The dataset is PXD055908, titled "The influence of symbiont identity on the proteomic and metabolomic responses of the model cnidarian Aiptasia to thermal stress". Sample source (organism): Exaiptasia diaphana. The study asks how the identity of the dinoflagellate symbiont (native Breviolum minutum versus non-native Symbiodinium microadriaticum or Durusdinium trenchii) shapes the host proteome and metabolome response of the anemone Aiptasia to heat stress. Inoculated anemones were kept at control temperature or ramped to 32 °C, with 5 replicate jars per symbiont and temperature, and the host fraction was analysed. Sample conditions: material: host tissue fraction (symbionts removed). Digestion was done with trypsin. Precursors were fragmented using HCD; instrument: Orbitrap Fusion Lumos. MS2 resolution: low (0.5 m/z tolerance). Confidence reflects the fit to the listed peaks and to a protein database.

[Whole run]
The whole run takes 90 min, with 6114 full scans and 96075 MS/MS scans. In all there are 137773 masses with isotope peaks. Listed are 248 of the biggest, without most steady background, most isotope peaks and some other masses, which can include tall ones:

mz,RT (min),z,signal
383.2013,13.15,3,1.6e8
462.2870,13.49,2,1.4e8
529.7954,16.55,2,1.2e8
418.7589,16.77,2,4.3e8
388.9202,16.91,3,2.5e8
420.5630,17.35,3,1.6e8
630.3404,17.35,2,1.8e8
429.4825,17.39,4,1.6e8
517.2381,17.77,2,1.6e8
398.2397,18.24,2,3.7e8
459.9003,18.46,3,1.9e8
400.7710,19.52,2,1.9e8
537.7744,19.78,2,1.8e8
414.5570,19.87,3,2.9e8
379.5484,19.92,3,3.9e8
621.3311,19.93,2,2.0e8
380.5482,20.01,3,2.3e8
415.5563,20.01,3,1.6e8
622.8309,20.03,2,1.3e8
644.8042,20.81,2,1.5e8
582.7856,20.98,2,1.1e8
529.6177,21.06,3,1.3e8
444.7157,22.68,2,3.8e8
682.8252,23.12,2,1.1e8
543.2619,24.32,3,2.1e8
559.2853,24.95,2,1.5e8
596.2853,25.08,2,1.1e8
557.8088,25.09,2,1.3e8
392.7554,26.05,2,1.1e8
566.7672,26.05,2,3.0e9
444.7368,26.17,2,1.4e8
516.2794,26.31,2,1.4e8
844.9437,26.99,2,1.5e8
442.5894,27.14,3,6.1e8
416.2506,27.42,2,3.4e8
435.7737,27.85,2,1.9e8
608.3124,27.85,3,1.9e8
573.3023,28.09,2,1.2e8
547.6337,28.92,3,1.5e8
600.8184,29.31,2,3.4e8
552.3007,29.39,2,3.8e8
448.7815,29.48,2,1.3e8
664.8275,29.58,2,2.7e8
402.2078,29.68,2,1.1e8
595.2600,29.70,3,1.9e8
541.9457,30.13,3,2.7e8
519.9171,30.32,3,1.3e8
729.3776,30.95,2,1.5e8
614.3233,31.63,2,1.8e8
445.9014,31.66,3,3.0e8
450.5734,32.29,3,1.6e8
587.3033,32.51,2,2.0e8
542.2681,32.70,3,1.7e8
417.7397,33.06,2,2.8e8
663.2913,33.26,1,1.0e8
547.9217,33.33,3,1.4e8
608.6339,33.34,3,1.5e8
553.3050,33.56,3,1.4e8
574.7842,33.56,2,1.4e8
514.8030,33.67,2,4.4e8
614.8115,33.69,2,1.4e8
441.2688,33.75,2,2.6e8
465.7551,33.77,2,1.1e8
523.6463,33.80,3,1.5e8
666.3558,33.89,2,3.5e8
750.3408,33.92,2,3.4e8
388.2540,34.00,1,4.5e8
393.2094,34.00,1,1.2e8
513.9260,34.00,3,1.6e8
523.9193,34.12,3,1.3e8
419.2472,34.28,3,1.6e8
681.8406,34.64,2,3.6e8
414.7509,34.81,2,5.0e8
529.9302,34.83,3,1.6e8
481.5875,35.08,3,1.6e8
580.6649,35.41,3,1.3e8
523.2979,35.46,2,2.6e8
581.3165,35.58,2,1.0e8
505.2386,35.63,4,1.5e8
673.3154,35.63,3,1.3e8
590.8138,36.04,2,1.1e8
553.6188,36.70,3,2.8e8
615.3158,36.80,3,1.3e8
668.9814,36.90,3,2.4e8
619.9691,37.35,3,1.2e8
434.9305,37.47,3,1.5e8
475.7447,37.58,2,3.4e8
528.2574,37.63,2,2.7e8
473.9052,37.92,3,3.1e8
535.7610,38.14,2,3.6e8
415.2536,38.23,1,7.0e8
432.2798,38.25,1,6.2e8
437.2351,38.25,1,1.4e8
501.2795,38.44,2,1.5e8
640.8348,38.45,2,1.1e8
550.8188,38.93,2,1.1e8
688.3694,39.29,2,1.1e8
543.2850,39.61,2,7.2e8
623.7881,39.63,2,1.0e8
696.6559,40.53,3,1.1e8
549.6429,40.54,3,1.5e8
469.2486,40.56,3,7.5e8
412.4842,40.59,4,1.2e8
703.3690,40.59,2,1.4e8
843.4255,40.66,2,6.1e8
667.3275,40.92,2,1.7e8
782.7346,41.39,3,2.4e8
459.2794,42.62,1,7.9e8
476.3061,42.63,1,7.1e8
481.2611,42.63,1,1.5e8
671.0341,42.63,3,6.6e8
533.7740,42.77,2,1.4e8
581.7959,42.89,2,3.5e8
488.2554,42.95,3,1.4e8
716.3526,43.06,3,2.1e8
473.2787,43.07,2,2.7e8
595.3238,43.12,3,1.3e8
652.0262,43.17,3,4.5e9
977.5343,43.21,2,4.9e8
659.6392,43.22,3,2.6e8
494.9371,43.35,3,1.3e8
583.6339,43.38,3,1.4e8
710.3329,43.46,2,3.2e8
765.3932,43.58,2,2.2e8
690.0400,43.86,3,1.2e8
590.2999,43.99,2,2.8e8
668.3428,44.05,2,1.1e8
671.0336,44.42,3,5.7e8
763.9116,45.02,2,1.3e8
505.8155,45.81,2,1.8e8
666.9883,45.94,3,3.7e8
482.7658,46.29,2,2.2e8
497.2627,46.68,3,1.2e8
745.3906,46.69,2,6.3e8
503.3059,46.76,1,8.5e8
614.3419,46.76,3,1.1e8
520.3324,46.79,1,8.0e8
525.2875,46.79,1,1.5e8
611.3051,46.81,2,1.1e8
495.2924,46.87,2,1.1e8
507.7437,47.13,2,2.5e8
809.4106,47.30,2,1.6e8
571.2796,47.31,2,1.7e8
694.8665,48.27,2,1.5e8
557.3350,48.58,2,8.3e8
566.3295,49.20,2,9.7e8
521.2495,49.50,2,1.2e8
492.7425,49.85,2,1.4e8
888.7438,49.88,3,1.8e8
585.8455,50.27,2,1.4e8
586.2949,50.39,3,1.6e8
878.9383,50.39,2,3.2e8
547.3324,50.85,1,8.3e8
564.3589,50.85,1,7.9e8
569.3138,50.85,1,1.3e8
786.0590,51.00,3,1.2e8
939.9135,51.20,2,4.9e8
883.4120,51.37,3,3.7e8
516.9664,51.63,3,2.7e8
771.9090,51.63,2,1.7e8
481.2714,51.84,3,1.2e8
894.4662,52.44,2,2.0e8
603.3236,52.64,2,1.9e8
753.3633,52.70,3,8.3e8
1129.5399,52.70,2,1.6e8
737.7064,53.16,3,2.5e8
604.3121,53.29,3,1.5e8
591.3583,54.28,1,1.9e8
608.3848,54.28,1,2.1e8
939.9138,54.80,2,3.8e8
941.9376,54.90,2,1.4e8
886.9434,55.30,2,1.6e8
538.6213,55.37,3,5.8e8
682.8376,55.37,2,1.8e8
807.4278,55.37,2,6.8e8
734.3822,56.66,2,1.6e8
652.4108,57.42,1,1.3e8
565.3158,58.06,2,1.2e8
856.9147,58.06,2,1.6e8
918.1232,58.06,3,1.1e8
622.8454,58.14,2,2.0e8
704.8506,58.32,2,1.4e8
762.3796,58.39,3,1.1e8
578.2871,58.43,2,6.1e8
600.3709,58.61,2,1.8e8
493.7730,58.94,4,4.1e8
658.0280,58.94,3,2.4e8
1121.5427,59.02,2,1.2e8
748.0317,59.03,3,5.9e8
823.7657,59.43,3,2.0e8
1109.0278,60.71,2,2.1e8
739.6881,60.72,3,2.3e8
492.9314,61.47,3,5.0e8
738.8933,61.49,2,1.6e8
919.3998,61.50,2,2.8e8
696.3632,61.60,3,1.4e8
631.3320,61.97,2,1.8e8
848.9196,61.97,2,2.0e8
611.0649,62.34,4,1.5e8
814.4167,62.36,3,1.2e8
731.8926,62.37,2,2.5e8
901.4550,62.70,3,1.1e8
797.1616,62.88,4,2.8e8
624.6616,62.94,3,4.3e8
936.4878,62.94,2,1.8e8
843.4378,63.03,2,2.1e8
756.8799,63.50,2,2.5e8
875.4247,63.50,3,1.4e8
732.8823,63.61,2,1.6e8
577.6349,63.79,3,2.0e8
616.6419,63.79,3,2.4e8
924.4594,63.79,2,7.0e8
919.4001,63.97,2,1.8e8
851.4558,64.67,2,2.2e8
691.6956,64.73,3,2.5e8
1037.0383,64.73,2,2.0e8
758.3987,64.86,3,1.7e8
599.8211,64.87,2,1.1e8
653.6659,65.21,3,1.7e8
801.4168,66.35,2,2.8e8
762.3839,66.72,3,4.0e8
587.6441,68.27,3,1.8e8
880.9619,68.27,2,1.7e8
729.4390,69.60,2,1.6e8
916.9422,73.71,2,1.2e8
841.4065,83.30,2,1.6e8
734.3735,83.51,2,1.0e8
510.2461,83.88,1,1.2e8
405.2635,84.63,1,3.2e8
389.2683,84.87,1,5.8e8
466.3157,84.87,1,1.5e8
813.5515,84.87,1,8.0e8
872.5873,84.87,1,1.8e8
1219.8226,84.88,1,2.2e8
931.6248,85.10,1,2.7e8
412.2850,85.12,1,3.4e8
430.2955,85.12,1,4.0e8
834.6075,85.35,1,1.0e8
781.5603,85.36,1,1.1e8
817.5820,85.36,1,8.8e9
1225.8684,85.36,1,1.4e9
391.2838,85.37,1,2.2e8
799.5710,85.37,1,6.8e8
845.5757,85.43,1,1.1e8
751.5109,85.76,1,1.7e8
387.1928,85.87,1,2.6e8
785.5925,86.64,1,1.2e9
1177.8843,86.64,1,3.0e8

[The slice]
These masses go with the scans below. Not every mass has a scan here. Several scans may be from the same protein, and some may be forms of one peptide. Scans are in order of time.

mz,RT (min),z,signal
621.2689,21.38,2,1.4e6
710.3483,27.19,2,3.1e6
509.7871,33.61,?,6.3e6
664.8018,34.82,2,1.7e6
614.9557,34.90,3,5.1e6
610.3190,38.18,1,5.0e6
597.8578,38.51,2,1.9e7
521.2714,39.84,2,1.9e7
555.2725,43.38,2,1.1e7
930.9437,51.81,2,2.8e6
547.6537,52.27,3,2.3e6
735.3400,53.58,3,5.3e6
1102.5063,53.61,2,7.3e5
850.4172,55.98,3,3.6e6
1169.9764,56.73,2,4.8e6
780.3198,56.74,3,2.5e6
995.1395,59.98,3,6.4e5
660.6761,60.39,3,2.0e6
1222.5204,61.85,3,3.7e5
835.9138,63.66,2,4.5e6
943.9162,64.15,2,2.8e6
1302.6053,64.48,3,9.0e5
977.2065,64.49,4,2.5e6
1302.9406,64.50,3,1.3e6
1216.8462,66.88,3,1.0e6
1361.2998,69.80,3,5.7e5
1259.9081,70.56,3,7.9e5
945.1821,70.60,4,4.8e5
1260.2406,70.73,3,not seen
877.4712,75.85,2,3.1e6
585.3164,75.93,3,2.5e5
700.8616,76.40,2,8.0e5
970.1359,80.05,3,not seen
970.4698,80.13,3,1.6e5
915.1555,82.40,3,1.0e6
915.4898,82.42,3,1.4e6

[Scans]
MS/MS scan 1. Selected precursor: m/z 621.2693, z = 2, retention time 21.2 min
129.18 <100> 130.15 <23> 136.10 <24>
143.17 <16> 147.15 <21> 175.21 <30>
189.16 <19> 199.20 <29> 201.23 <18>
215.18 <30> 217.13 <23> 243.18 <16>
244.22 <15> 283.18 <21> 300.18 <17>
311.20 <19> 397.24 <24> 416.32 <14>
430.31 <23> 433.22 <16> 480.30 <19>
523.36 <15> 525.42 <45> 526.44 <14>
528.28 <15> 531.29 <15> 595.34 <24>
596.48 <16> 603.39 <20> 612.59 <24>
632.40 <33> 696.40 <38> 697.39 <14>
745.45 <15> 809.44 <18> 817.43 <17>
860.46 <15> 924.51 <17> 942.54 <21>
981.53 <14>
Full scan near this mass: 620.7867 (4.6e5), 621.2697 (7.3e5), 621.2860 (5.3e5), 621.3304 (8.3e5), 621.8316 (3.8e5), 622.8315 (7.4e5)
Candidate: DTTDLTDASM(ox)R
Match confidence: very strong, 99%
Could also be: none in contention
From: beta-N-acetylhexosaminidase (A0A913YHV9)
Assigned peaks:
y6 696.40
y1 175.21
b2-H2O 199.20
y5 595.34
p-H2O²⁺ 612.59
b2 217.13
a2 189.16
y4 480.30
y7 809.44
b3-H2O 300.18
y8 924.51
b4 433.22
b5-H2O 528.28
y6+i 697.39

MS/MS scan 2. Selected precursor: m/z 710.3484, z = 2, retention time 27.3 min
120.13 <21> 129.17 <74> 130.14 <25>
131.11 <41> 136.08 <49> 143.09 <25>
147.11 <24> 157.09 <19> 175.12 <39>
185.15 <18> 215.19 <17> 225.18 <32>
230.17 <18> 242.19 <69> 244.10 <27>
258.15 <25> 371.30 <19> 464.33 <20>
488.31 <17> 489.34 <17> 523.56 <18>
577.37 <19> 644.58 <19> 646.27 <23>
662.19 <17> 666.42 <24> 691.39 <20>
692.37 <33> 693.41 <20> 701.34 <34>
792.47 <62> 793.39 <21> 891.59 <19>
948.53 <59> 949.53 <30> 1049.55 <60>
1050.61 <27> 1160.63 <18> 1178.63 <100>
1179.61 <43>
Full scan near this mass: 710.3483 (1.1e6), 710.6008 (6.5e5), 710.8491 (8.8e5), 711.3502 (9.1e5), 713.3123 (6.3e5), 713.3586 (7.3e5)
Candidate: LQETGVTNIC(cam)ER
Match confidence: very strong, 99%
Could also be: none in contention
From: Histone deacetylase (A0A913YBR8)
Assigned peaks:
y10 1178.63
b2 242.19
y6 792.47
y9 1049.55
y8 948.53
y10+i 1179.61
y1 175.12
p-H2O²⁺ 701.34
b2-NH3 225.18
y8+i 949.53
y9+i 1050.61
y6+i 793.39
y5 691.39
y3 464.33
y1-H2O 157.09
b3 371.30
y4 577.37
y7 891.59
y10-H2O 1160.63

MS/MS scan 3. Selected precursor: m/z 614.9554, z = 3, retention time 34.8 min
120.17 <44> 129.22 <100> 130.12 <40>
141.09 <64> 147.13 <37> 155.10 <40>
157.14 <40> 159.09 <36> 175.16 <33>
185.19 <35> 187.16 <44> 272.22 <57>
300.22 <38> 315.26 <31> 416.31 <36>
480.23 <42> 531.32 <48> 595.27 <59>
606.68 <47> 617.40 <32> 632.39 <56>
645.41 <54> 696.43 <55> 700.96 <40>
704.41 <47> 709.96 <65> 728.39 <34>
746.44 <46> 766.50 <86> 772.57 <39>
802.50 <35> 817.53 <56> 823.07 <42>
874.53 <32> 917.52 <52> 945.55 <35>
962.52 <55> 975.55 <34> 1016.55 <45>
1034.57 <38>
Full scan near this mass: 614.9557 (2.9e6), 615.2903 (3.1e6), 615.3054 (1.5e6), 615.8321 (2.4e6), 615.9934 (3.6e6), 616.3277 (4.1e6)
Compared with scan 1, the neutral mass is about 601.32 Da heavier. The peaks in common include that scan's y1, y4, y5 and y6. Shifted by that mass: scan 1's b4 to 1034.57 (b9 here).
Candidate: LWSSKDTTDLTDASM(ox)R
Match confidence: strong, 90%
Could also be: none in contention
From: beta-N-acetylhexosaminidase (A0A913YHV9)
Assigned peaks:
y5 595.27
a2 272.22
y6 696.43
y4 480.23
y1-H2O 157.14
y14²⁺ 772.57
b2 300.22
b9 1034.57
imm W 159.09
y1 175.16

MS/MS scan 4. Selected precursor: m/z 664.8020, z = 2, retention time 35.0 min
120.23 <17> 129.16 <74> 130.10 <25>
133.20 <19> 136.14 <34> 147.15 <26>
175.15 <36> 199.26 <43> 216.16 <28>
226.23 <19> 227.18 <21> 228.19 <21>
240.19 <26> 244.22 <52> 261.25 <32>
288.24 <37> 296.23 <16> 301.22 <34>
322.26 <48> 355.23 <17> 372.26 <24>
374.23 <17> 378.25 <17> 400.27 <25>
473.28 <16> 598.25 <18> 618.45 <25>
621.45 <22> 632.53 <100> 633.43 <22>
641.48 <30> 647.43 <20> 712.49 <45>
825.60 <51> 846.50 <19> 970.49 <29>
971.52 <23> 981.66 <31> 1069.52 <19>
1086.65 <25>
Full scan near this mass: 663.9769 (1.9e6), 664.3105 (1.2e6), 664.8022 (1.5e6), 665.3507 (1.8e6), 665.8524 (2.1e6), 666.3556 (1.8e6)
Candidate: (pyro)-QQDQDLDEINK
Match confidence: very strong, 99%
Could also be: none in contention
From: EF-hand domain-containing protein (A0A913Y813)
Assigned peaks:
y1-H2O 129.16
y2 261.25
y1 147.15
b2 240.19
y5 618.45
y7 846.50
b5 598.25
b3 355.23
y3 374.23

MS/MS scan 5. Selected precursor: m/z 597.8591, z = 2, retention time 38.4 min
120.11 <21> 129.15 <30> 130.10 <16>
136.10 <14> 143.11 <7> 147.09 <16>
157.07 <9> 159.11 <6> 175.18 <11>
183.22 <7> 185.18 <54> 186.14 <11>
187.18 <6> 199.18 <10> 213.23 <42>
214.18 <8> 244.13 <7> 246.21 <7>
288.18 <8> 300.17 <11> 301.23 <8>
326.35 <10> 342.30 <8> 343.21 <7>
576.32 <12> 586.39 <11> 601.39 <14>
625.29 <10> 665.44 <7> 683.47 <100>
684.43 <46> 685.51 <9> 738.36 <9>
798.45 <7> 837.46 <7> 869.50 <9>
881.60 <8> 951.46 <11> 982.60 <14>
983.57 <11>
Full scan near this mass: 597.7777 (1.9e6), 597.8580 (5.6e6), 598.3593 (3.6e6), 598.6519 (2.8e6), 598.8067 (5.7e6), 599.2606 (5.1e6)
Candidate: IVLADPPLQTK
Match confidence: strong, 95%
Could also be: none in contention
From: Actin-related protein 2/3 complex subunit 5 (A0A913XMZ9)
Assigned peaks:
y6 683.47
a2 185.18
y6+i 684.43
b2 213.23
y1-H2O 129.15
y1 147.09
y9 982.60
y9+i 983.57
y5 586.39
b3 326.35
y8 869.50
y6²⁺ 342.30
y6-H2O 665.44
y7 798.45

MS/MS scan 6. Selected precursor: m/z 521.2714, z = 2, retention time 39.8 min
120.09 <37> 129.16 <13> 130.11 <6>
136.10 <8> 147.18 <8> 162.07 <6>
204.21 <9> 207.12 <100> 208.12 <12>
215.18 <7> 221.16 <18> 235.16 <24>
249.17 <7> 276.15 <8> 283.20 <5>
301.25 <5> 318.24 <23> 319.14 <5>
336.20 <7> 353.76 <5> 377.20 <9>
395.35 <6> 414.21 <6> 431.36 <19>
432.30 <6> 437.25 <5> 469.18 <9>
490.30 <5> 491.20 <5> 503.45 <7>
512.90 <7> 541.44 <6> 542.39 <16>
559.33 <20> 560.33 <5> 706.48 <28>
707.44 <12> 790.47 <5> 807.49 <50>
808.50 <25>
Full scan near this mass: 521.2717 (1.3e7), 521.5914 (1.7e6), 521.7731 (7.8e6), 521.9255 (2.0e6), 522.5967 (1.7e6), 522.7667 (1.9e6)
Candidate: SFTFQINGK
Match confidence: very strong, 99%
Could also be: none in contention
From: beta-N-acetylhexosaminidase (A0A913YHV9)
Assigned peaks:
a2 207.12
y7 807.49
imm F 120.09
y6 706.48
y7+i 808.50
b2 235.16
y3 or b3-H2O 318.24
y5 559.33
y4 431.36
y5-NH3 542.39
y1-H2O 129.16
y2 204.21
y1 147.18
b3 336.20
y4-NH3 414.21
y5-H2O 541.44
y4+i 432.30
y3-NH3 301.25
y5+i 560.33
y6²⁺ 353.76
y7-NH3 790.47

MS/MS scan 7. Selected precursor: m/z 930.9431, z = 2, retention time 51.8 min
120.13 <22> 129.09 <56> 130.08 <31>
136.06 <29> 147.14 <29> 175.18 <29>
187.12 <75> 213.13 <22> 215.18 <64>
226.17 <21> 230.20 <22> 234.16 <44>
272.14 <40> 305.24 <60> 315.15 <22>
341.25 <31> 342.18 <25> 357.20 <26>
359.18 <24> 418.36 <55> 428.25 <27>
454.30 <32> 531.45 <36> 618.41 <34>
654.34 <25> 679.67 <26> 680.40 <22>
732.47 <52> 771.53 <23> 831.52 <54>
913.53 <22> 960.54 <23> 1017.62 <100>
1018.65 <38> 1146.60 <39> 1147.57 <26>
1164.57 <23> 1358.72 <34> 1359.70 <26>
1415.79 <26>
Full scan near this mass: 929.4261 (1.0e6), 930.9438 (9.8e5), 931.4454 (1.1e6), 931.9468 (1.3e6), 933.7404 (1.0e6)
Candidate: DVGSSGPDEGEVNSLLASK
Match confidence: very strong, 99%
Could also be: none in contention
From: Actin-related protein 2/3 complex subunit 5 (A0A913XMZ9)
Assigned peaks:
y10 1017.62
a2 187.12
b2 215.18
y3 305.24
y1-H2O 129.09
y4 418.36
y8 831.52
y7 732.47
y2 234.16
b3 272.14
y11 1146.60
y10+i 1018.65
y5 531.45
y6 618.41
y13 1358.72
b4-H2O 341.25
y1 147.14
b5-H2O 428.25
y13+i 1359.70
y11+i 1147.57
y14 1415.79
b4 359.18
y9 960.54

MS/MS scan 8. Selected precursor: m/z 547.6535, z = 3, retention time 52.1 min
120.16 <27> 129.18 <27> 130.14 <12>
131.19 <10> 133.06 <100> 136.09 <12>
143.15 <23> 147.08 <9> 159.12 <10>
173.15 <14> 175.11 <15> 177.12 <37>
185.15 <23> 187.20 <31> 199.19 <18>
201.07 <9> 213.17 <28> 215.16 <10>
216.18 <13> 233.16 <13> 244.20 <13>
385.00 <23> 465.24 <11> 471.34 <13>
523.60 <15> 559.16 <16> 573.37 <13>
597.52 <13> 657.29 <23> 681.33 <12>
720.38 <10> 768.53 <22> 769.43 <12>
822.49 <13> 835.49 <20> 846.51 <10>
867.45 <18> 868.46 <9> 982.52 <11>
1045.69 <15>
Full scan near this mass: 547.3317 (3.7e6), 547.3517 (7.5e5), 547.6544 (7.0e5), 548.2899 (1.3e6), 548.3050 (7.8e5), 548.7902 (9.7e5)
Candidate: DVNPVAPTHILVIPR
Match confidence: very strong, 99%
Could also be: none in contention
From: HIT domain-containing protein (A0A913X7V2)
Assigned peaks:
a2 187.20
y12²⁺ 657.29
y10²⁺ 559.16
y1 175.11
y9²⁺ 523.60
y9 1045.69
y5 597.52
b2 215.16

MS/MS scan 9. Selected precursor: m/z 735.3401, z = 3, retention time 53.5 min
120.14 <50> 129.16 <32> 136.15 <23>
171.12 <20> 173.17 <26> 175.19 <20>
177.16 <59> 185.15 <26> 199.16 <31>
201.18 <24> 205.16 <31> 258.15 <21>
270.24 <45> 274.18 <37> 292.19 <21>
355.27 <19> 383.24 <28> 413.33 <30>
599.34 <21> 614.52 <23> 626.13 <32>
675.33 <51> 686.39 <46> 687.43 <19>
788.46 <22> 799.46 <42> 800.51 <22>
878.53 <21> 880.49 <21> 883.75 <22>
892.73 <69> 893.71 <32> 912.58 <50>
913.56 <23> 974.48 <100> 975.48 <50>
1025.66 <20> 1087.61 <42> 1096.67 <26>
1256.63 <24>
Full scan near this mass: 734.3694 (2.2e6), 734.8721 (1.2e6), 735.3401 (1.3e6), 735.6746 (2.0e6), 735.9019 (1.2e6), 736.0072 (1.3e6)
Candidate: GFSEPSDNNC(cam)AILLSWHEK
Match confidence: very strong, 99%
Could also be: none in contention
From: Actin-related protein 2/3 complex subunit 5 (A0A913XMZ9)
Assigned peaks:
y15²⁺ 892.73
a2 177.16
imm F 120.14
y7 912.58
y5 686.39
y6 799.46
b3-H2O 274.18
y1-H2O 129.16
b2 205.16
y3 413.33
y9 1096.67
y10 1256.63
y7+i 913.56
y2-H2O 258.15
b3 292.19
y4 599.34
y8 1025.66
y5+i 687.43

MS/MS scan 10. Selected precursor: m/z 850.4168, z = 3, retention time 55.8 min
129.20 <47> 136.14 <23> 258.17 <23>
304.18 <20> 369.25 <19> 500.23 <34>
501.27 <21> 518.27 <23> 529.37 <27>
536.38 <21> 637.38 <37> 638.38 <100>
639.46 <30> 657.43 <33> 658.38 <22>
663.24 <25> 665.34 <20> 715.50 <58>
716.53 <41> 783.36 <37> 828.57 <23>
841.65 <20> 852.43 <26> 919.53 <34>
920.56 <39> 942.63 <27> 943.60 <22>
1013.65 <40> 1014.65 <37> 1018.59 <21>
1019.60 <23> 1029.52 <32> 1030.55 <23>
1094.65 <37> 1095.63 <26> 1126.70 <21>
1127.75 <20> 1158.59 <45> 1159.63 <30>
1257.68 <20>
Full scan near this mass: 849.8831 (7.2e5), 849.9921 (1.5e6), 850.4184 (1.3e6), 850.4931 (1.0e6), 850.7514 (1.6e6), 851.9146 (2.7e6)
Candidate: GGKPDGTLGPVDPTVESNYEFLEK
Match confidence: strong, 90%
Could also be: none in contention
From: beta-N-acetylhexosaminidase (A0A913YHV9)
Assigned peaks:
y1-H2O 129.20
y9 1158.59
b9 783.36
b12 1094.65
y8 1029.52
y9+i 1159.63
y7 942.63
a10 or b18-H2O²⁺ 852.43
b12+i 1095.63
y4-H2O 518.27
y8+i 1030.55
y6 828.57
y18²⁺ 1019.60
imm Y 136.14
y2-H2O 258.17
y4 536.38
y10 1257.68
y5 665.34

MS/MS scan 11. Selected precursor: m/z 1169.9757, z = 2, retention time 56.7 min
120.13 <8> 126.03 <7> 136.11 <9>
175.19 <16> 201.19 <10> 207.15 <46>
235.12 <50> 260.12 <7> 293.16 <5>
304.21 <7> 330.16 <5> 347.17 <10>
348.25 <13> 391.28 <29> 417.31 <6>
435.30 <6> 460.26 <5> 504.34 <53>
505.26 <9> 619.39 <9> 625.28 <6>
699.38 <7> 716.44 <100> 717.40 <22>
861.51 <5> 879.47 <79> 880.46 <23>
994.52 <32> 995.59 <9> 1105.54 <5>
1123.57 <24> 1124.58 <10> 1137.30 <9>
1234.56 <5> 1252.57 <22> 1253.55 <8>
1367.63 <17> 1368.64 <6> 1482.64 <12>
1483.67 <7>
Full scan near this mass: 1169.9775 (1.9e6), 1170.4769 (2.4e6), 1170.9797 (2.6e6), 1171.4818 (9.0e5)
Candidate: SFISSGDYDDEEDYPDLSER
Match confidence: very strong, 99%
Could also be: none in contention
From: EF-hand domain-containing protein (A0A913Y813)
Assigned peaks:
y6 716.44
y7 879.47
y4 504.34
b2 235.12
a2 207.15
y8 994.52
y3 391.28
y9 1123.57
y7+i 880.46
y10 1252.57
y6+i 717.40
y11 1367.63
y1 175.19
b3 348.25
y12 1482.64
y9+i 1124.58
y8+i 995.59
imm Y 136.11
y5 619.39
y4+i 505.26
imm F 120.13
y10+i 1253.55
y2 304.21
y12+i 1483.67
y6-NH3 699.38
b4-H2O 417.31
b4 435.30
y11+i 1368.64
y7-H2O 861.51
y10-H2O 1234.56
y9-H2O 1105.54
b3-H2O 330.16

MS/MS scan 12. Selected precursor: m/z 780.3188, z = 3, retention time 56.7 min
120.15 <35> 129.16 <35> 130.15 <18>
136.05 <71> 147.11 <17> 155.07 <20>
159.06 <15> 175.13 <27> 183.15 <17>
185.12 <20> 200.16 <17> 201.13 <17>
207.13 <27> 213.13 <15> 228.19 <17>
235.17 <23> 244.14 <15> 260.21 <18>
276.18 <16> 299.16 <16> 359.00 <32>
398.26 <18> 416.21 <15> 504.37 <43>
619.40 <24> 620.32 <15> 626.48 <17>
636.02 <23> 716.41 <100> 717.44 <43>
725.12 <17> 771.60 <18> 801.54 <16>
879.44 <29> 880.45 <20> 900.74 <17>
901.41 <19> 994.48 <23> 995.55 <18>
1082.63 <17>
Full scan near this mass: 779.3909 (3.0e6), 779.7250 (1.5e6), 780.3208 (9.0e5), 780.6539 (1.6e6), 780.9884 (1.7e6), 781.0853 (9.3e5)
Same neutral mass as scan 11, at another charge and at about the same time. Recurring here: scan 11's b2, y1, y4, y5, y6, y7 and y8.
Candidate: SFISSGDYDDEEDYPDLSER
Match confidence: strong, 90%
Could also be: none in contention
From: EF-hand domain-containing protein (A0A913Y813)
Assigned peaks:
y6 716.41
imm Y 136.05
y4 504.37
y6+i 717.44
imm F 120.15
y6²⁺ 359.00
y7 879.44
y1 175.13
a2 207.13
y5 619.40
b2 235.17
y8 994.48
y7+i 880.45
y8+i 995.55

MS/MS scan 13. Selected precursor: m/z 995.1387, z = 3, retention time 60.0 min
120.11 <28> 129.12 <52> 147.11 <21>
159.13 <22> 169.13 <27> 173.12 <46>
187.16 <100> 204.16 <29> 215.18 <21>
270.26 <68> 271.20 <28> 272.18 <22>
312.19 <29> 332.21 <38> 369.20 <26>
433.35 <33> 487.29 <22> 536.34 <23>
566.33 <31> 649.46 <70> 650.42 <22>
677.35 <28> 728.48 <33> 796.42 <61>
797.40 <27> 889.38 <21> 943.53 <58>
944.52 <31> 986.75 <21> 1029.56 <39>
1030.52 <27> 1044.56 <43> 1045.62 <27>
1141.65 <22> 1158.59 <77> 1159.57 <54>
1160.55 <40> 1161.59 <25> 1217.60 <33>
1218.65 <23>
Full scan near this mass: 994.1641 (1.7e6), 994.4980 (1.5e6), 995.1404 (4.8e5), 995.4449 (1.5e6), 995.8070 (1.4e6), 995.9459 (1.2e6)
Candidate: C(pyrocam)YKGGKPDGTLGPVDPTVESNYEFLEK
Match confidence: very weak, 35%
Could also be: none in contention
From: beta-N-acetylhexosaminidase (A0A913YHV9), if the peptide is right
Assigned peaks:
y9 1158.59
y9+i 1159.57
y1-H2O 129.12
y8 1029.56
y12²⁺ 728.48
b12 1217.60
imm F 120.11
b6 677.35
y8+i 1030.52
y4 536.34
b12+i 1218.65
y1 147.11
b8 889.38

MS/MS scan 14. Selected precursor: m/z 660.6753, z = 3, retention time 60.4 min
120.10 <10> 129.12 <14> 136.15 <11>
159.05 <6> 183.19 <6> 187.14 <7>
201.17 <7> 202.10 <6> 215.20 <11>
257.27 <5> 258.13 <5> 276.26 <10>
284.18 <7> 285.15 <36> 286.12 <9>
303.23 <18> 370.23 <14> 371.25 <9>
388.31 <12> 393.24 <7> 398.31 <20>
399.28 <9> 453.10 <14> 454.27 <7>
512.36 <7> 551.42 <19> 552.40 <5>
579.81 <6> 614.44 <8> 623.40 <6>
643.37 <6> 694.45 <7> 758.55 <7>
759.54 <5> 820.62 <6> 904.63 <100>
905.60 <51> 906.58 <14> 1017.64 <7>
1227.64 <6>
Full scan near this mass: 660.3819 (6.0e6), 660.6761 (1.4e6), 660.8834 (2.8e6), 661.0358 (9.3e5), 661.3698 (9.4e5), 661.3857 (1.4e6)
Candidate: ETM(ox)QILNERLANYLQK
Match confidence: very weak, 25%
Could also be: none in contention
Assigned peaks:
y4 551.42
y3-H2O 370.23
y1-H2O 129.12
y3 388.31
imm Y 136.15
y4²⁺ 276.26
b10-NH3 1227.64
y2-H2O 257.27
y4+i 552.40

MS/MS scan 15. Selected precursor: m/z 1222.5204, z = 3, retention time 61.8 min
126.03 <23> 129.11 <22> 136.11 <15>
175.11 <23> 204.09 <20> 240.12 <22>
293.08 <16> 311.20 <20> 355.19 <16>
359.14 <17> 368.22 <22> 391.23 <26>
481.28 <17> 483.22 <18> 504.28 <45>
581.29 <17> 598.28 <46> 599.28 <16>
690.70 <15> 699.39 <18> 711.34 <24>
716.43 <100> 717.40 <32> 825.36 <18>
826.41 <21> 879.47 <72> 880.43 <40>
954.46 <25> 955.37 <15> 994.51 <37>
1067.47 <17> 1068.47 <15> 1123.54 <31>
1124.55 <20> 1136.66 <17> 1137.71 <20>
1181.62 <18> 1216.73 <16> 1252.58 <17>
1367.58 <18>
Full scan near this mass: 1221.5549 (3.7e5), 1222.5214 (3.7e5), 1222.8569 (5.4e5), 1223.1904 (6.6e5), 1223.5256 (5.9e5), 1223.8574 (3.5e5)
Compared with scan 11, this peptide measures about 1326.60 Da heavier. Recurring here: that scan's y3, y4, y6, y7, y8, y9, y10 and y11.
Candidate: QQDQDLDEINKSFISSGDYDDEEDYPDLSER
Match confidence: strong, 90%
Could also be: none in contention
From: EF-hand domain-containing protein (A0A913Y813)
Assigned peaks:
y6 716.43
y7 879.47
b5-NH3 598.28
y4 504.28
y7+i 880.43
y8 994.51
y6+i 717.40
y9 1123.54
y3 391.23
b8-H2O 954.46
b6-NH3 711.34
y1 175.11
b2²⁺ 129.11
b2-NH3 240.12
b7-NH3 826.41
y9+i 1124.55
y6-NH3 699.39
y11 1367.58
b10-H2O 1181.62
b4-NH3 483.22
b7-H2O 825.36
y10 1252.58
b9-H2O 1067.47
p-H2O³⁺ 1216.73
b5-NH3+i 599.28
b3-NH3 355.19
imm Y 136.11

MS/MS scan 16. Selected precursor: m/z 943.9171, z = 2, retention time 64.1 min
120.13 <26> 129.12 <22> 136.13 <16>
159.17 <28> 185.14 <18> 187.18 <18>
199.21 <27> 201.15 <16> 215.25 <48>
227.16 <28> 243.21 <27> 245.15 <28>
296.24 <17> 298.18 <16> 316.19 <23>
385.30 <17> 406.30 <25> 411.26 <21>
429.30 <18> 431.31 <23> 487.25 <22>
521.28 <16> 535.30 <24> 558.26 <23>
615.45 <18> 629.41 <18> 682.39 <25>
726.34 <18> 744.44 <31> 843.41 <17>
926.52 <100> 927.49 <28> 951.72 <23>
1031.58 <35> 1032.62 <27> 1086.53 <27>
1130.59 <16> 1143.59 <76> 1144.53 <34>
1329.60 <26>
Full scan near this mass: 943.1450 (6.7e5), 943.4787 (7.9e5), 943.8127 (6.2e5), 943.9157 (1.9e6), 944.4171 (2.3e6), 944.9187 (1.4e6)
Candidate: ELADEWGC(cam)PFFETSAK
Match confidence: very strong, 99%
Could also be: none in contention
From: small monomeric GTPase (A0A913XQX9)
Assigned peaks:
y8 926.52
y10 1143.59
a2 215.25
y10+i 1144.53
b6 744.44
y8+i 927.49
imm W 159.17
y9 1086.53
b2 243.21
imm F 120.13
y11 1329.60
y4 406.30
y6 682.39
y5 535.30
b5 558.26
y1-H2O 129.12
b4-H2O 411.26
b4 429.30
b6-H2O 726.34
b3-H2O 296.24
y2-NH3 201.15

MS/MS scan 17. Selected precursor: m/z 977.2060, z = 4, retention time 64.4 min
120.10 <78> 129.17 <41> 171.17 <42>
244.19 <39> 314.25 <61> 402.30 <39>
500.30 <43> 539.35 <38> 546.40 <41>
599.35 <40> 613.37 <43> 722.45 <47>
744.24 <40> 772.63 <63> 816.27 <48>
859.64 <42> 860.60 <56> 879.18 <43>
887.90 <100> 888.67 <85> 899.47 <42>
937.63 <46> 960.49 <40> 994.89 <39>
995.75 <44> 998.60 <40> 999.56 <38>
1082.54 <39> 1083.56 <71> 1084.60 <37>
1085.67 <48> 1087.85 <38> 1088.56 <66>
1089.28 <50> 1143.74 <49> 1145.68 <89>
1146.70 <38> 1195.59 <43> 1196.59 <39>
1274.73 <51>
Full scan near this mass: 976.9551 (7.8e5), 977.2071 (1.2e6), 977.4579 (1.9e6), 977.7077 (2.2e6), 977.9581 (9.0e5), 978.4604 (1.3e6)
Candidate: VVDVDALENQFEDEQGEDVGSSGPDEGEVNSLLASKK
Match confidence: strong, 90%
Could also be: none in contention
From: Actin-related protein 2/3 complex subunit 5 (A0A913XMZ9)
Assigned peaks:
y18²⁺ 887.90
y11 1145.68
imm F 120.10
b10 1083.56
y15²⁺ 772.63
b3 314.25
y8 860.60
y12 1274.73
y19²⁺ 937.63
y17²⁺ 859.64
a2 171.17
y5 546.40
y1-H2O 129.17
b6 599.35
y20²⁺ 994.89
y11+i 1146.70
b10+i 1084.60

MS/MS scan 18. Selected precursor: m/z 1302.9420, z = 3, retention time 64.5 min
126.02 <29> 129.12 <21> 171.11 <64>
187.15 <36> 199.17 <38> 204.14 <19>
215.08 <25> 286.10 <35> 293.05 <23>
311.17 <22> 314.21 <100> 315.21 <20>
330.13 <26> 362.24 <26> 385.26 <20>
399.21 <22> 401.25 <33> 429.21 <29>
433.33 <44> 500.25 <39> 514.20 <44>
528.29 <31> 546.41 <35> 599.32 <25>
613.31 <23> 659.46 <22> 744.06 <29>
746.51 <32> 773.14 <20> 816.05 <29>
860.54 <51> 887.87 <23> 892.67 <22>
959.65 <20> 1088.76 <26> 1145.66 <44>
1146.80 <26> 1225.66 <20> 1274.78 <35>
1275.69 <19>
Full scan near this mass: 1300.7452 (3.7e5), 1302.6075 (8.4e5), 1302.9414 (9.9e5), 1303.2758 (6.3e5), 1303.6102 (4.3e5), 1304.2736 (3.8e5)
Candidate: VVDVDALENQFEDEQGEDVGSSGPDEGEVNSLLASKK picked at isotope +1
Match confidence: strong, 90%
Could also be: none in contention
From: Actin-related protein 2/3 complex subunit 5 (A0A913XMZ9)
Assigned peaks:
b3 314.21
a2 171.11
y8 860.54
y4 433.33
y11 1145.66
a5 500.25
b2 199.17
y12 1274.78
y5 546.41
a3 286.10
y7 746.51
b5 528.29
y14²⁺ 744.06
y16²⁺ 816.05
y10 1088.76
y3 362.24
y11+i 1146.80
b6 599.32
y18²⁺ 887.87
y6 659.46
y1-H2O 129.12
y9 959.65
a4 385.26
y12+i 1275.69

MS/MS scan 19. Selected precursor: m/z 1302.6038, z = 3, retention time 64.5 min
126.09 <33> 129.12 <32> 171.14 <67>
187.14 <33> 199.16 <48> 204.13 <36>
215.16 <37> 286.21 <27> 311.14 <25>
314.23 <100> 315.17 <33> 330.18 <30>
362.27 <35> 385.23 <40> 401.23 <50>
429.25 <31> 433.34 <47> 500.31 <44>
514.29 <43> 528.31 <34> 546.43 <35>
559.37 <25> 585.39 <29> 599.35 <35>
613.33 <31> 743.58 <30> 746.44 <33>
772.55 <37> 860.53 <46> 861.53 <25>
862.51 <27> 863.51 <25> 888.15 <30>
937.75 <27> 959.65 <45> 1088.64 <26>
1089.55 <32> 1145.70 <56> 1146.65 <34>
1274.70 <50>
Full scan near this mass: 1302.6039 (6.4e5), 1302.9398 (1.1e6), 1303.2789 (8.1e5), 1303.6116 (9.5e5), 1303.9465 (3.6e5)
Same neutral mass as scan 17, in a different charge state and at about the same time. Shared peaks include scan 17's b6, y5, y8, y11, y12, y15²⁺, y18²⁺ and y19²⁺.
Candidate: VVDVDALENQFEDEQGEDVGSSGPDEGEVNSLLASKK
Match confidence: very strong, 99%
Could also be: none in contention
From: Actin-related protein 2/3 complex subunit 5 (A0A913XMZ9)
Assigned peaks:
b3 314.23
a2 171.14
y11 1145.70
y12 1274.70
b2 199.16
y4 433.34
y8 860.53
y9 959.65
y15²⁺ 772.55
b6 599.35
y3 362.27
y5 546.43
b5 528.31
y11+i 1146.65
y7 746.44
y1-H2O 129.12
y18²⁺ 888.15
a3 286.21
y19²⁺ 937.75
y10 1088.64
y8+i 861.53

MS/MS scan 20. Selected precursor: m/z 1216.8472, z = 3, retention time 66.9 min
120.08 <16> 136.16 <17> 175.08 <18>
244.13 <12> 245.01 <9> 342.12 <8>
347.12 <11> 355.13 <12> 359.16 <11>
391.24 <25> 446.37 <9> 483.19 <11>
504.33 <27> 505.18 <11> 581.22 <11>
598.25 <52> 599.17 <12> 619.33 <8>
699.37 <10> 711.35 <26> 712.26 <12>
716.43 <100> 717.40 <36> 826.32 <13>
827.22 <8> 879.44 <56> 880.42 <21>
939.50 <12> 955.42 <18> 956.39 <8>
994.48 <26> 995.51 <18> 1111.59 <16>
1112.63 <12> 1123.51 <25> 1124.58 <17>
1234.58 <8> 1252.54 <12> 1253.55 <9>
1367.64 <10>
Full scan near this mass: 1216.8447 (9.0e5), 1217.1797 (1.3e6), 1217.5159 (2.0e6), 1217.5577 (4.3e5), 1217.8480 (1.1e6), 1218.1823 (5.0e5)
Against scan 15, the neutral mass is about 17.02 Da lighter. The peaks in common include that scan's y3, y4, y6, y7, y8, y9, y10 and y11.
Candidate: (pyro)-QQDQDLDEINKSFISSGDYDDEEDYPDLSER
Match confidence: very strong, 99%
Could also be: none in contention
From: EF-hand domain-containing protein (A0A913Y813)
Assigned peaks:
y6 716.43
y7 879.44
b5 598.25
y6+i 717.40
y4 504.33
y8 994.48
b6 711.35
y9 1123.51
y3 391.24
y7+i 880.42
b8 955.42
y1 175.08
y8+i 995.51
y9+i 1124.58
imm Y 136.16
imm F 120.08
b7 826.32
b3 355.13
y10 1252.54
b5+i 599.17
b6+i 712.26
y4+i 505.18
b5-NH3 581.22
b4 483.19
y6-NH3 or b12²⁺ 699.37
y11 1367.64
y10+i 1253.55
y5 619.33
b7+i 827.22
b8+i 956.39

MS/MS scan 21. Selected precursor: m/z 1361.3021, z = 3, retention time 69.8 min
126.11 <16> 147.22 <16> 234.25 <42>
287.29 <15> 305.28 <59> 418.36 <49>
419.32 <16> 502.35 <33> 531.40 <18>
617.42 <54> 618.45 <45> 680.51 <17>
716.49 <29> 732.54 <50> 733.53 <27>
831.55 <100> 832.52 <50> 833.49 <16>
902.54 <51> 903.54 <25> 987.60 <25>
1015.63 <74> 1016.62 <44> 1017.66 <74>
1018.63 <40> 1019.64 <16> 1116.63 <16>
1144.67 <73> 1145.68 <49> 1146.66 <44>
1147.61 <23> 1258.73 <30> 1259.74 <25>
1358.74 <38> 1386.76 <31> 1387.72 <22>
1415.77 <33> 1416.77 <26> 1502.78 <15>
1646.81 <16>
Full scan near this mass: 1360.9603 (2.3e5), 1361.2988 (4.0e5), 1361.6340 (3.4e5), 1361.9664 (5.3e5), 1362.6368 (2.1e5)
Candidate: FRVVDVDALENQFEDEQGEDVGSSGPDEGEVNSLLASK picked at isotope +1
Match confidence: strong, 90%
Could also be: FRVVDVDALEN(deam)QFEDEQGEDVGSSGPDEGEVNSLLASK [very weak, 5%]
Deamidation and a 13C precursor both add about 1 Da.
From: Actin-related protein 2/3 complex subunit 5 (A0A913XMZ9)
Assigned peaks, taking the likeliest candidate:
y8 or b7 831.55
y10 1017.66
b9 1015.63
b10 1144.67
y3 305.28
b5 617.42
b8 902.54
y7 732.54
b10+i 1145.68
y4 418.36
y6 618.45
y11 1146.66
b9+i 1016.62
y2 234.25
y10+i 1018.63
y13 1358.74
b4 502.35
y14 1415.77
b12 1386.76
b11 1258.73
b6 716.49
y7+i 733.53
y14+i 1416.77
b8+i 903.54
a9 987.60
b11+i 1259.74
y11+i 1147.61
b12+i 1387.72
y5 531.40
y1 147.22
a10 1116.63
y4+i 419.32
y17 1646.81
b2-NH3 or y3-H2O 287.29
y15 1502.78

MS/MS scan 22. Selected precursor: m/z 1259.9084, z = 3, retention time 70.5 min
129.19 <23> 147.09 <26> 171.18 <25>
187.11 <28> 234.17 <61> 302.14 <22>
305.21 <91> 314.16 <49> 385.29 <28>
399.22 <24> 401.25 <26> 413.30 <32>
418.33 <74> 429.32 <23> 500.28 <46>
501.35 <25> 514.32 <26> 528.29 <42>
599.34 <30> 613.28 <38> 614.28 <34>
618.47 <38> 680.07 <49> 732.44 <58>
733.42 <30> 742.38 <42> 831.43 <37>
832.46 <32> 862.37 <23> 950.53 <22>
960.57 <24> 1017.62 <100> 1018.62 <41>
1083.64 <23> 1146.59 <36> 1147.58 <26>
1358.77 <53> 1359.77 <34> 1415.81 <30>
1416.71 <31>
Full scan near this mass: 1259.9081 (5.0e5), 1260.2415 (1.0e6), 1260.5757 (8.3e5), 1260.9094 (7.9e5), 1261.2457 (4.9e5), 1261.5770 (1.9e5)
Against scan 19, the neutral mass is about 128.09 Da lighter. Shared peaks include scan 19's b3, b5 and b6. Shifted by that mass: scan 19's y3 to 234.17 (y2 here), y4 to 305.21 (y3 here), y5 to 418.33 (y4 here), y7 to 618.47 (y6 here), y8 to 732.44 (y7 here).
Candidate: VVDVDALENQFEDEQGEDVGSSGPDEGEVNSLLASK
Match confidence: very strong, 99%
Could also be: none in contention
From: Actin-related protein 2/3 complex subunit 5 (A0A913XMZ9)
Assigned peaks:
y10 1017.62
y3 305.21
y4 418.33
y2 234.17
y7 732.44
y13 1358.77
y13²⁺ 680.07
b3 314.16
b5 528.29
y10+i 1018.62
y6 618.47
y8 831.43
y11 1146.59
b4 413.30
y14+i 1416.71
b6 599.34
y7+i 733.42
y14 1415.81
a4 385.29
y1 147.09
y11+i 1147.58
y5-NH3 514.32
y4-NH3 401.25
a2 171.18
y9 960.57
b10 1083.64
y1-H2O 129.19

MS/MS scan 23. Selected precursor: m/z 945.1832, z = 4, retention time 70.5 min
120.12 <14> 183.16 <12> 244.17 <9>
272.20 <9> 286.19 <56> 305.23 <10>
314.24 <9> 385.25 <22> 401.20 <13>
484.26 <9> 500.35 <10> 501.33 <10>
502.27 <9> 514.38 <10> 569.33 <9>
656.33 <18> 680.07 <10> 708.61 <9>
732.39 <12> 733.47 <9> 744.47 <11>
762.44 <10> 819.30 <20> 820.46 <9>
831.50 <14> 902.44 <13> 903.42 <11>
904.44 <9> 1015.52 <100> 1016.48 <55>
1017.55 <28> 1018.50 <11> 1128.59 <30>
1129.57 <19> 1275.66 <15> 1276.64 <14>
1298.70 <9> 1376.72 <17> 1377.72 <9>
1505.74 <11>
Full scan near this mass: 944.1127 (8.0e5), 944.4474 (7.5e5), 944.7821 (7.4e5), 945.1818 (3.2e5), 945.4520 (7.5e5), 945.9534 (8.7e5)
Same neutral mass as scan 22, at another charge and at about the same time. Shared peaks include scan 22's b3, y3, y7, y8 and y13²⁺.
Candidate: VVDVDALENQFEDEQGEDVGSSGPDEGEVNSLLASK
Match confidence: weak, 60%
Could also be: none in contention
From: Actin-related protein 2/3 complex subunit 5 (A0A913XMZ9), if the peptide is right
Assigned peaks:
a3 286.19
y11-H2O 1128.59
a4 385.25
y11-H2O+i 1129.57
imm F 120.12
y8 831.50
y4-NH3 401.20
y7 732.39
y5-NH3 514.38
y3 305.23
y13²⁺ 680.07
a5 or y10-H2O²⁺ 500.35
b3 314.24
y14²⁺ 708.61

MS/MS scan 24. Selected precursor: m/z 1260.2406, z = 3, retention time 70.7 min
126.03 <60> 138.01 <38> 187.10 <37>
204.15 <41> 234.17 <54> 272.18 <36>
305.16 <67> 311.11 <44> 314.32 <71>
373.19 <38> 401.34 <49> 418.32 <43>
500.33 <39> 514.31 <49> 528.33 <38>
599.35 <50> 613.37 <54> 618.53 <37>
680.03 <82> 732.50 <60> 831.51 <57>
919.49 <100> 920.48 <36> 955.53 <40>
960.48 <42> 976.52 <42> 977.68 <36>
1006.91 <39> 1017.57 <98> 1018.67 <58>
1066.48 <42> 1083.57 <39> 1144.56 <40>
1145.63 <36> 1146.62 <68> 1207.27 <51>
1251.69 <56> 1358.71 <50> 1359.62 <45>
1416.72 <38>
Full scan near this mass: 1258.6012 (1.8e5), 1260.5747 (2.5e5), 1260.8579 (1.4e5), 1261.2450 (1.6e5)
Candidate: VVDVDALENQFEDEQGEDVGSSGPDEGEVNSLLASK picked at isotope +1
Match confidence: strong, 90%
Could also be: none in contention
From: Actin-related protein 2/3 complex subunit 5 (A0A913XMZ9)
Assigned peaks:
y10 1017.57
y13²⁺ 680.03
b3 314.32
y11 1146.62
y3 305.16
y7 732.50
y10+i 1018.67
y8 831.51
y2 234.17
y13 1358.71
b6 599.35
y4 418.32
b19²⁺ 1066.48
y9 960.48
b9 955.53
b10 1083.57
b5 528.33
y6 618.53

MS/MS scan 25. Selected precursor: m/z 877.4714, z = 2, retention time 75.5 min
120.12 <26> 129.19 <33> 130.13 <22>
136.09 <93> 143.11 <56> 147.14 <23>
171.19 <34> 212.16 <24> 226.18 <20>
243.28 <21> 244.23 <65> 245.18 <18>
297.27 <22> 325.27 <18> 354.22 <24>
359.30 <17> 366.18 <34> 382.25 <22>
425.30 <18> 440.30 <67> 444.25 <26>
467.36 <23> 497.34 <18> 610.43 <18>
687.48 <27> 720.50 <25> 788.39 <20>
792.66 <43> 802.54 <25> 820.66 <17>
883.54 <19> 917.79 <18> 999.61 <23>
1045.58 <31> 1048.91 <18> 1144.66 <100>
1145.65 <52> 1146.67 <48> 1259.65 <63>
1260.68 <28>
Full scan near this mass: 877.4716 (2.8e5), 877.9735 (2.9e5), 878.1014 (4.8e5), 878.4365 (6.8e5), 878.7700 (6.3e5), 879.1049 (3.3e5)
Candidate: LGPGGLDPVEVFESLPK
Match confidence: very strong, 99%
Could also be: none in contention
From: Cdc37 Hsp90 binding domain-containing protein (A0A913Y4K3)
Assigned peaks:
y10 1144.66
y2 244.23
y11 1259.65
a2 143.11
y10+i 1145.65
y15²⁺ 792.66
b2 171.19
y1-H2O 129.19
y11+i 1260.68
y4 444.25
imm F 120.12
y6 720.50
y7-NH3 802.54
a5 354.22
y1 147.14
a6 467.36
a4 297.27
b5 382.25
b9-H2O 788.39
y2-H2O 226.18
b7 610.43
b4 325.27

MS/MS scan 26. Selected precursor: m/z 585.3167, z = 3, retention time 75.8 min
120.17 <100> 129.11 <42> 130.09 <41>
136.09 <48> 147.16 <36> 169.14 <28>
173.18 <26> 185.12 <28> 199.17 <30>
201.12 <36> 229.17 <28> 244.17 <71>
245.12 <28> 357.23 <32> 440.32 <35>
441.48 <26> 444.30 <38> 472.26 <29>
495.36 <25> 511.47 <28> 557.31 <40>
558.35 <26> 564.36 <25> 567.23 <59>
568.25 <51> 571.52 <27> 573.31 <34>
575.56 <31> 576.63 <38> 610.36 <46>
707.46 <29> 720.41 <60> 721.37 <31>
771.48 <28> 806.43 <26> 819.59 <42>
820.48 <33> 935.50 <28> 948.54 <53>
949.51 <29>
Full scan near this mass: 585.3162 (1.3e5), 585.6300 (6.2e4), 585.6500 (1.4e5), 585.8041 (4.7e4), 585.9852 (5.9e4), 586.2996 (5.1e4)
The same neutral mass as scan 25, in a different charge state and at about the same time. Shared peaks include that scan's b7, y1, y2, y4 and y6.
Candidate: LGPGGLDPVEVFESLPK
Match confidence: very strong, 99%
Could also be: none in contention
From: Cdc37 Hsp90 binding domain-containing protein (A0A913Y4K3)
Assigned peaks:
imm F 120.17
y2 244.17
y6 720.41
y8 948.54
b7 610.36
y1-H2O 129.11
y7 819.59
y4 444.30
y1 147.16
y5 573.31
y3 357.23
y6+i 721.37
b8 707.46
y8+i 949.51
b10 935.50
b9 806.43
b6 495.36

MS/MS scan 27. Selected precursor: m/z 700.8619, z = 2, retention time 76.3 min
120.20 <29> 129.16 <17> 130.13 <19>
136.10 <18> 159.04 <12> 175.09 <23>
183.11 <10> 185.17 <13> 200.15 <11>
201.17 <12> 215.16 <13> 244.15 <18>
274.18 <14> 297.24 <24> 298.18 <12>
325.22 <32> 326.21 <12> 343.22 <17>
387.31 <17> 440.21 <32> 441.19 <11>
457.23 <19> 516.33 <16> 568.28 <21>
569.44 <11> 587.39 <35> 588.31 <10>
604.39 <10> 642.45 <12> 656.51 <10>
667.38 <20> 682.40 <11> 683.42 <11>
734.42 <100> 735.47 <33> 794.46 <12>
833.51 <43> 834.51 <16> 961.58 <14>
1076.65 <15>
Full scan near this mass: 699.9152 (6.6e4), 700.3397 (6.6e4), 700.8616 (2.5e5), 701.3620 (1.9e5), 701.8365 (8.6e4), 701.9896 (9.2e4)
Candidate: (pyro)-QNVDQVFAEIVR
Match confidence: very strong, 99%
Could also be: none in contention
From: small monomeric GTPase (A0A913XQX9)
Assigned peaks:
y6 734.42
y7 833.51
y5 587.39
y6+i 735.47
b3 325.22
b4 440.21
imm F 120.20
a3 297.24
y1 175.09
b5 568.28
b6 667.38
y3 387.31
y4 516.33
y7+i 834.51
y9 1076.65
y2 274.18
y8 961.58
b4+i 441.19
b5+i 569.44
y5+i 588.31

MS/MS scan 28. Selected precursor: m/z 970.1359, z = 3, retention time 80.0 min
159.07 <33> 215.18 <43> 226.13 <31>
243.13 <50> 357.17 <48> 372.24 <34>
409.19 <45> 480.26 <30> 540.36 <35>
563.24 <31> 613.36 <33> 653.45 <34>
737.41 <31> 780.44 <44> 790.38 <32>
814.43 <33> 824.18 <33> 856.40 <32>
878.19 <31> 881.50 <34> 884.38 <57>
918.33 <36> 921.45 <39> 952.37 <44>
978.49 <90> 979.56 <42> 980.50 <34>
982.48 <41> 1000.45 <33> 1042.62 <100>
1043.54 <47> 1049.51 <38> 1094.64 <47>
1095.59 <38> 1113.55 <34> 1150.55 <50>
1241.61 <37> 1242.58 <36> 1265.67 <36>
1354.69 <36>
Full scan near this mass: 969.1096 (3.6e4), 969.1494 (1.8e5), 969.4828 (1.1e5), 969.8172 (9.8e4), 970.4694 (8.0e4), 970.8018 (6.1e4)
Candidate: EIEVDNNPSILEILDTAGTEQFASM(ox)R
Match confidence: strong, 90%
Could also be: none in contention
From: small monomeric GTPase (A0A913XQX9)
Assigned peaks:
y9 1042.62
y7 884.38
b2 243.13
y9+i 1043.54
y3 409.19
a2 215.18
b23-H2O²⁺ 1241.61
b3 372.24
y10 1113.55
b7 814.43
b14²⁺ 790.38
y4 480.26

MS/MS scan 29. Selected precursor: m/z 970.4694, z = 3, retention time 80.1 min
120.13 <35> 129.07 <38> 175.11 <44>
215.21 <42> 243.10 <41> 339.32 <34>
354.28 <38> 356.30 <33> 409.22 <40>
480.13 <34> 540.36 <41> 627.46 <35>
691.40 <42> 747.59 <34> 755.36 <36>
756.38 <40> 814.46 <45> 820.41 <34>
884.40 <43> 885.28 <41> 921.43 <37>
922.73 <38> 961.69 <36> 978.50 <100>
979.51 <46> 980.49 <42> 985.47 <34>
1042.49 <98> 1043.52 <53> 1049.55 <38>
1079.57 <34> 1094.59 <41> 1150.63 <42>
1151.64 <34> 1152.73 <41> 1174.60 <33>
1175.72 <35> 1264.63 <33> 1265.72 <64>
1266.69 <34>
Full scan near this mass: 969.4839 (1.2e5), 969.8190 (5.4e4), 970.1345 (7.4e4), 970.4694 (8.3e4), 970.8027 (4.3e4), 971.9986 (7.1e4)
Candidate: EIEVDNNPSILEILDTAGTEQFASM(ox)R picked at isotope +1
Match confidence: strong, 90%
Could also be: none in contention
From: small monomeric GTPase (A0A913XQX9)
Assigned peaks:
y9 1042.49
y9+i 1043.52
b7 814.46
y1 175.11
y7 884.40
a2 215.21
b2 243.10
y3 409.22
y6 755.36
imm F 120.13
y5 627.46
y8 985.47
y4 480.13

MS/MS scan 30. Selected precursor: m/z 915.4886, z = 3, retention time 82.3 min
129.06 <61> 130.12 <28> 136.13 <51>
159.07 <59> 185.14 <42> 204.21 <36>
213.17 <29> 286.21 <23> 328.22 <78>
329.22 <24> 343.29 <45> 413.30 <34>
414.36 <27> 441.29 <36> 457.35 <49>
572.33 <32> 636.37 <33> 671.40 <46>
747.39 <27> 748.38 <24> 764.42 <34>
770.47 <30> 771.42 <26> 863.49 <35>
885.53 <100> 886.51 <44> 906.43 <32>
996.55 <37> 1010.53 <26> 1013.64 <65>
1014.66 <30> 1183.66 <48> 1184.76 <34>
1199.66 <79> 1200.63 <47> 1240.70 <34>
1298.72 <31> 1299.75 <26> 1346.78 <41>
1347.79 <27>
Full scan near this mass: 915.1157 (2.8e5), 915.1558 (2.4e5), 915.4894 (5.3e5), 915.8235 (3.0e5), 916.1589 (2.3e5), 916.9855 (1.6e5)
Candidate: LVDIVASLDKEYVVWQDVVDNPVK picked at isotope +1
Match confidence: very strong, 99%
Could also be: none in contention
From: beta-N-acetylhexosaminidase (A0A913YHV9)
Assigned peaks:
y8 885.53
y10 1199.66
b3 328.22
y9 1013.64
y1-H2O 129.06
imm W 159.07
imm Y 136.13
y4 457.35
b11 1183.66
y10+i 1200.63
y6 671.40
y3 343.29
y8+i 886.51
a2 185.14
b12 1346.78
y9-NH3 996.55
b4 441.29
b22-H2O²⁺ 1240.70
b11+i 1184.76
y5 572.33
y11 1298.72
y9+i 1014.66
y7 770.47
b2 213.17
b12+i 1347.79
y11+i 1299.75

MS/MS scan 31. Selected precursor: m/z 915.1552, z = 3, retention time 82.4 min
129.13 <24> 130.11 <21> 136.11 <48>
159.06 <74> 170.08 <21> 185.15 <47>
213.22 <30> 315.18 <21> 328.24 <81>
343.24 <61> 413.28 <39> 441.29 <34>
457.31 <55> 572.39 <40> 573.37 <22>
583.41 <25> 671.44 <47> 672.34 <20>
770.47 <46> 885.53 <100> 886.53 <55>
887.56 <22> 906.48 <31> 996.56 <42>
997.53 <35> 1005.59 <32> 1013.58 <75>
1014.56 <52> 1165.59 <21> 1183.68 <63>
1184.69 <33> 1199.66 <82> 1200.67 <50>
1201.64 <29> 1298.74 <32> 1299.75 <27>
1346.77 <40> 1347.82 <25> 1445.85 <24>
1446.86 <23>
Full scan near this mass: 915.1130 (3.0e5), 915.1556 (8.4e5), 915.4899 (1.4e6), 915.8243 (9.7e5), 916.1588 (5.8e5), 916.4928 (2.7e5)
Candidate: LVDIVASLDKEYVVWQDVVDNPVK
Match confidence: very strong, 99%
Could also be: none in contention
From: beta-N-acetylhexosaminidase (A0A913YHV9)
Assigned peaks:
y8 885.53
y10 1199.66
b3 328.24
y9 1013.58
imm W 159.06
b11 1183.68
y3 343.24
y8+i 886.53
y4 457.31
y9+i 1014.56
y10+i 1200.67
imm Y 136.11
y6 671.44
a2 185.15
y7 770.47
y9-NH3 996.56
y5 572.39
b12 1346.77
b4 441.29
b11+i 1184.69
y11 1298.74
b2 213.22
y11+i 1299.75
b12+i 1347.82
a6 or b11-H2O²⁺ 583.41
b13 1445.85
y1-H2O 129.13
b13+i 1446.86
b11-H2O 1165.59
y6+i 672.34

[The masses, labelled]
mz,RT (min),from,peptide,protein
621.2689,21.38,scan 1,DTTDLTDASM(ox)R,beta-N-acetylhexosaminidase (A0A913YHV9)
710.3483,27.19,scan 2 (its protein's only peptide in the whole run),LQETGVTNIC(cam)ER,Histone deacetylase (A0A913YBR8) (rests on one peptide)
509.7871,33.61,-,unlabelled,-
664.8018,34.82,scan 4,(pyro)-QQDQDLDEINK,EF-hand domain-containing protein (A0A913Y813)
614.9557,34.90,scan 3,LWSSKDTTDLTDASM(ox)R,beta-N-acetylhexosaminidase (A0A913YHV9)
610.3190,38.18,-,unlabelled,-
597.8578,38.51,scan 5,IVLADPPLQTK,Actin-related protein 2/3 complex subunit 5 (A0A913XMZ9)
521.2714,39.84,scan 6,SFTFQINGK,beta-N-acetylhexosaminidase (A0A913YHV9)
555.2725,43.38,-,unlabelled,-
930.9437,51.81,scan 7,DVGSSGPDEGEVNSLLASK,Actin-related protein 2/3 complex subunit 5 (A0A913XMZ9)
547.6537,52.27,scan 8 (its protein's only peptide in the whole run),DVNPVAPTHILVIPR,HIT domain-containing protein (A0A913X7V2) (rests on one peptide)
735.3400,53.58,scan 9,GFSEPSDNNC(cam)AILLSWHEK,Actin-related protein 2/3 complex subunit 5 (A0A913XMZ9)
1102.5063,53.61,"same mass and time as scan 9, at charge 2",GFSEPSDNNC(cam)AILLSWHEK,Actin-related protein 2/3 complex subunit 5 (A0A913XMZ9)
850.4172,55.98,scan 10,GGKPDGTLGPVDPTVESNYEFLEK,beta-N-acetylhexosaminidase (A0A913YHV9)
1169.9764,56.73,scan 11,SFISSGDYDDEEDYPDLSER,EF-hand domain-containing protein (A0A913Y813)
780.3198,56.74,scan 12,SFISSGDYDDEEDYPDLSER,EF-hand domain-containing protein (A0A913Y813)
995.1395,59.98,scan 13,C(pyrocam)YKGGKPDGTLGPVDPTVESNYEFLEK (only a guess),"beta-N-acetylhexosaminidase (A0A913YHV9), if the peptide is right"
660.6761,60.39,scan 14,ETM(ox)QILNERLANYLQK (only a guess),-
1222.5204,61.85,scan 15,QQDQDLDEINKSFISSGDYDDEEDYPDLSER,EF-hand domain-containing protein (A0A913Y813)
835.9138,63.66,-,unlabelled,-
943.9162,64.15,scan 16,ELADEWGC(cam)PFFETSAK,small monomeric GTPase (A0A913XQX9)
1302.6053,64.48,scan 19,VVDVDALENQFEDEQGEDVGSSGPDEGEVNSLLASKK,Actin-related protein 2/3 complex subunit 5 (A0A913XMZ9)
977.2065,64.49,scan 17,VVDVDALENQFEDEQGEDVGSSGPDEGEVNSLLASKK,Actin-related protein 2/3 complex subunit 5 (A0A913XMZ9)
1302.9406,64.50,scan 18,VVDVDALENQFEDEQGEDVGSSGPDEGEVNSLLASKK picked at isotope +1,Actin-related protein 2/3 complex subunit 5 (A0A913XMZ9)
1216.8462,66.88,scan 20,(pyro)-QQDQDLDEINKSFISSGDYDDEEDYPDLSER,EF-hand domain-containing protein (A0A913Y813)
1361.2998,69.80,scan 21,FRVVDVDALENQFEDEQGEDVGSSGPDEGEVNSLLASK picked at isotope +1,Actin-related protein 2/3 complex subunit 5 (A0A913XMZ9)
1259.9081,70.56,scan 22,VVDVDALENQFEDEQGEDVGSSGPDEGEVNSLLASK,Actin-related protein 2/3 complex subunit 5 (A0A913XMZ9)
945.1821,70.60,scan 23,VVDVDALENQFEDEQGEDVGSSGPDEGEVNSLLASK (uncertain),"Actin-related protein 2/3 complex subunit 5 (A0A913XMZ9), if the peptide is right"
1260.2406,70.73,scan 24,VVDVDALENQFEDEQGEDVGSSGPDEGEVNSLLASK picked at isotope +1,Actin-related protein 2/3 complex subunit 5 (A0A913XMZ9)
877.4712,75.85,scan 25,LGPGGLDPVEVFESLPK,Cdc37 Hsp90 binding domain-containing protein (A0A913Y4K3)
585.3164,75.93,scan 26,LGPGGLDPVEVFESLPK,Cdc37 Hsp90 binding domain-containing protein (A0A913Y4K3)
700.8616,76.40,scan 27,(pyro)-QNVDQVFAEIVR,small monomeric GTPase (A0A913XQX9)
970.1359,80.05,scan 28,EIEVDNNPSILEILDTAGTEQFASM(ox)R,small monomeric GTPase (A0A913XQX9)
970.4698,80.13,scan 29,EIEVDNNPSILEILDTAGTEQFASM(ox)R picked at isotope +1,small monomeric GTPase (A0A913XQX9)
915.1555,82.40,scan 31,LVDIVASLDKEYVVWQDVVDNPVK,beta-N-acetylhexosaminidase (A0A913YHV9)
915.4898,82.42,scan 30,LVDIVASLDKEYVVWQDVVDNPVK picked at isotope +1,beta-N-acetylhexosaminidase (A0A913YHV9)

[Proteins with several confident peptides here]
- Scans 1, 3, 6, 10, 30 and 31: 5 peptides of beta-N-acetylhexosaminidase (A0A913YHV9). These scans cover residues 4-12, 176-199, 255-278 and 380-395 of its 405 residues. Scan 13 may belong here too.
- Scans 4, 11, 12, 15 and 20: 3 peptides of EF-hand domain-containing protein (A0A913Y813). These scans cover residues 17-47 of its 148 residues.
- Scans 5, 7, 9, 17, 18, 19, 21, 22 and 24: 6 peptides of Actin-related protein 2/3 complex subunit 5 (A0A913XMZ9). These scans cover residues 10-48, 55-65 and 111-129 of its 149 residues. Scan 23 may belong here too.
- Scans 16, 27, 28 and 29: 3 peptides of small monomeric GTPase (A0A913XQX9). These scans cover residues 47-72, 137-152 and 155-166 of its 185 residues.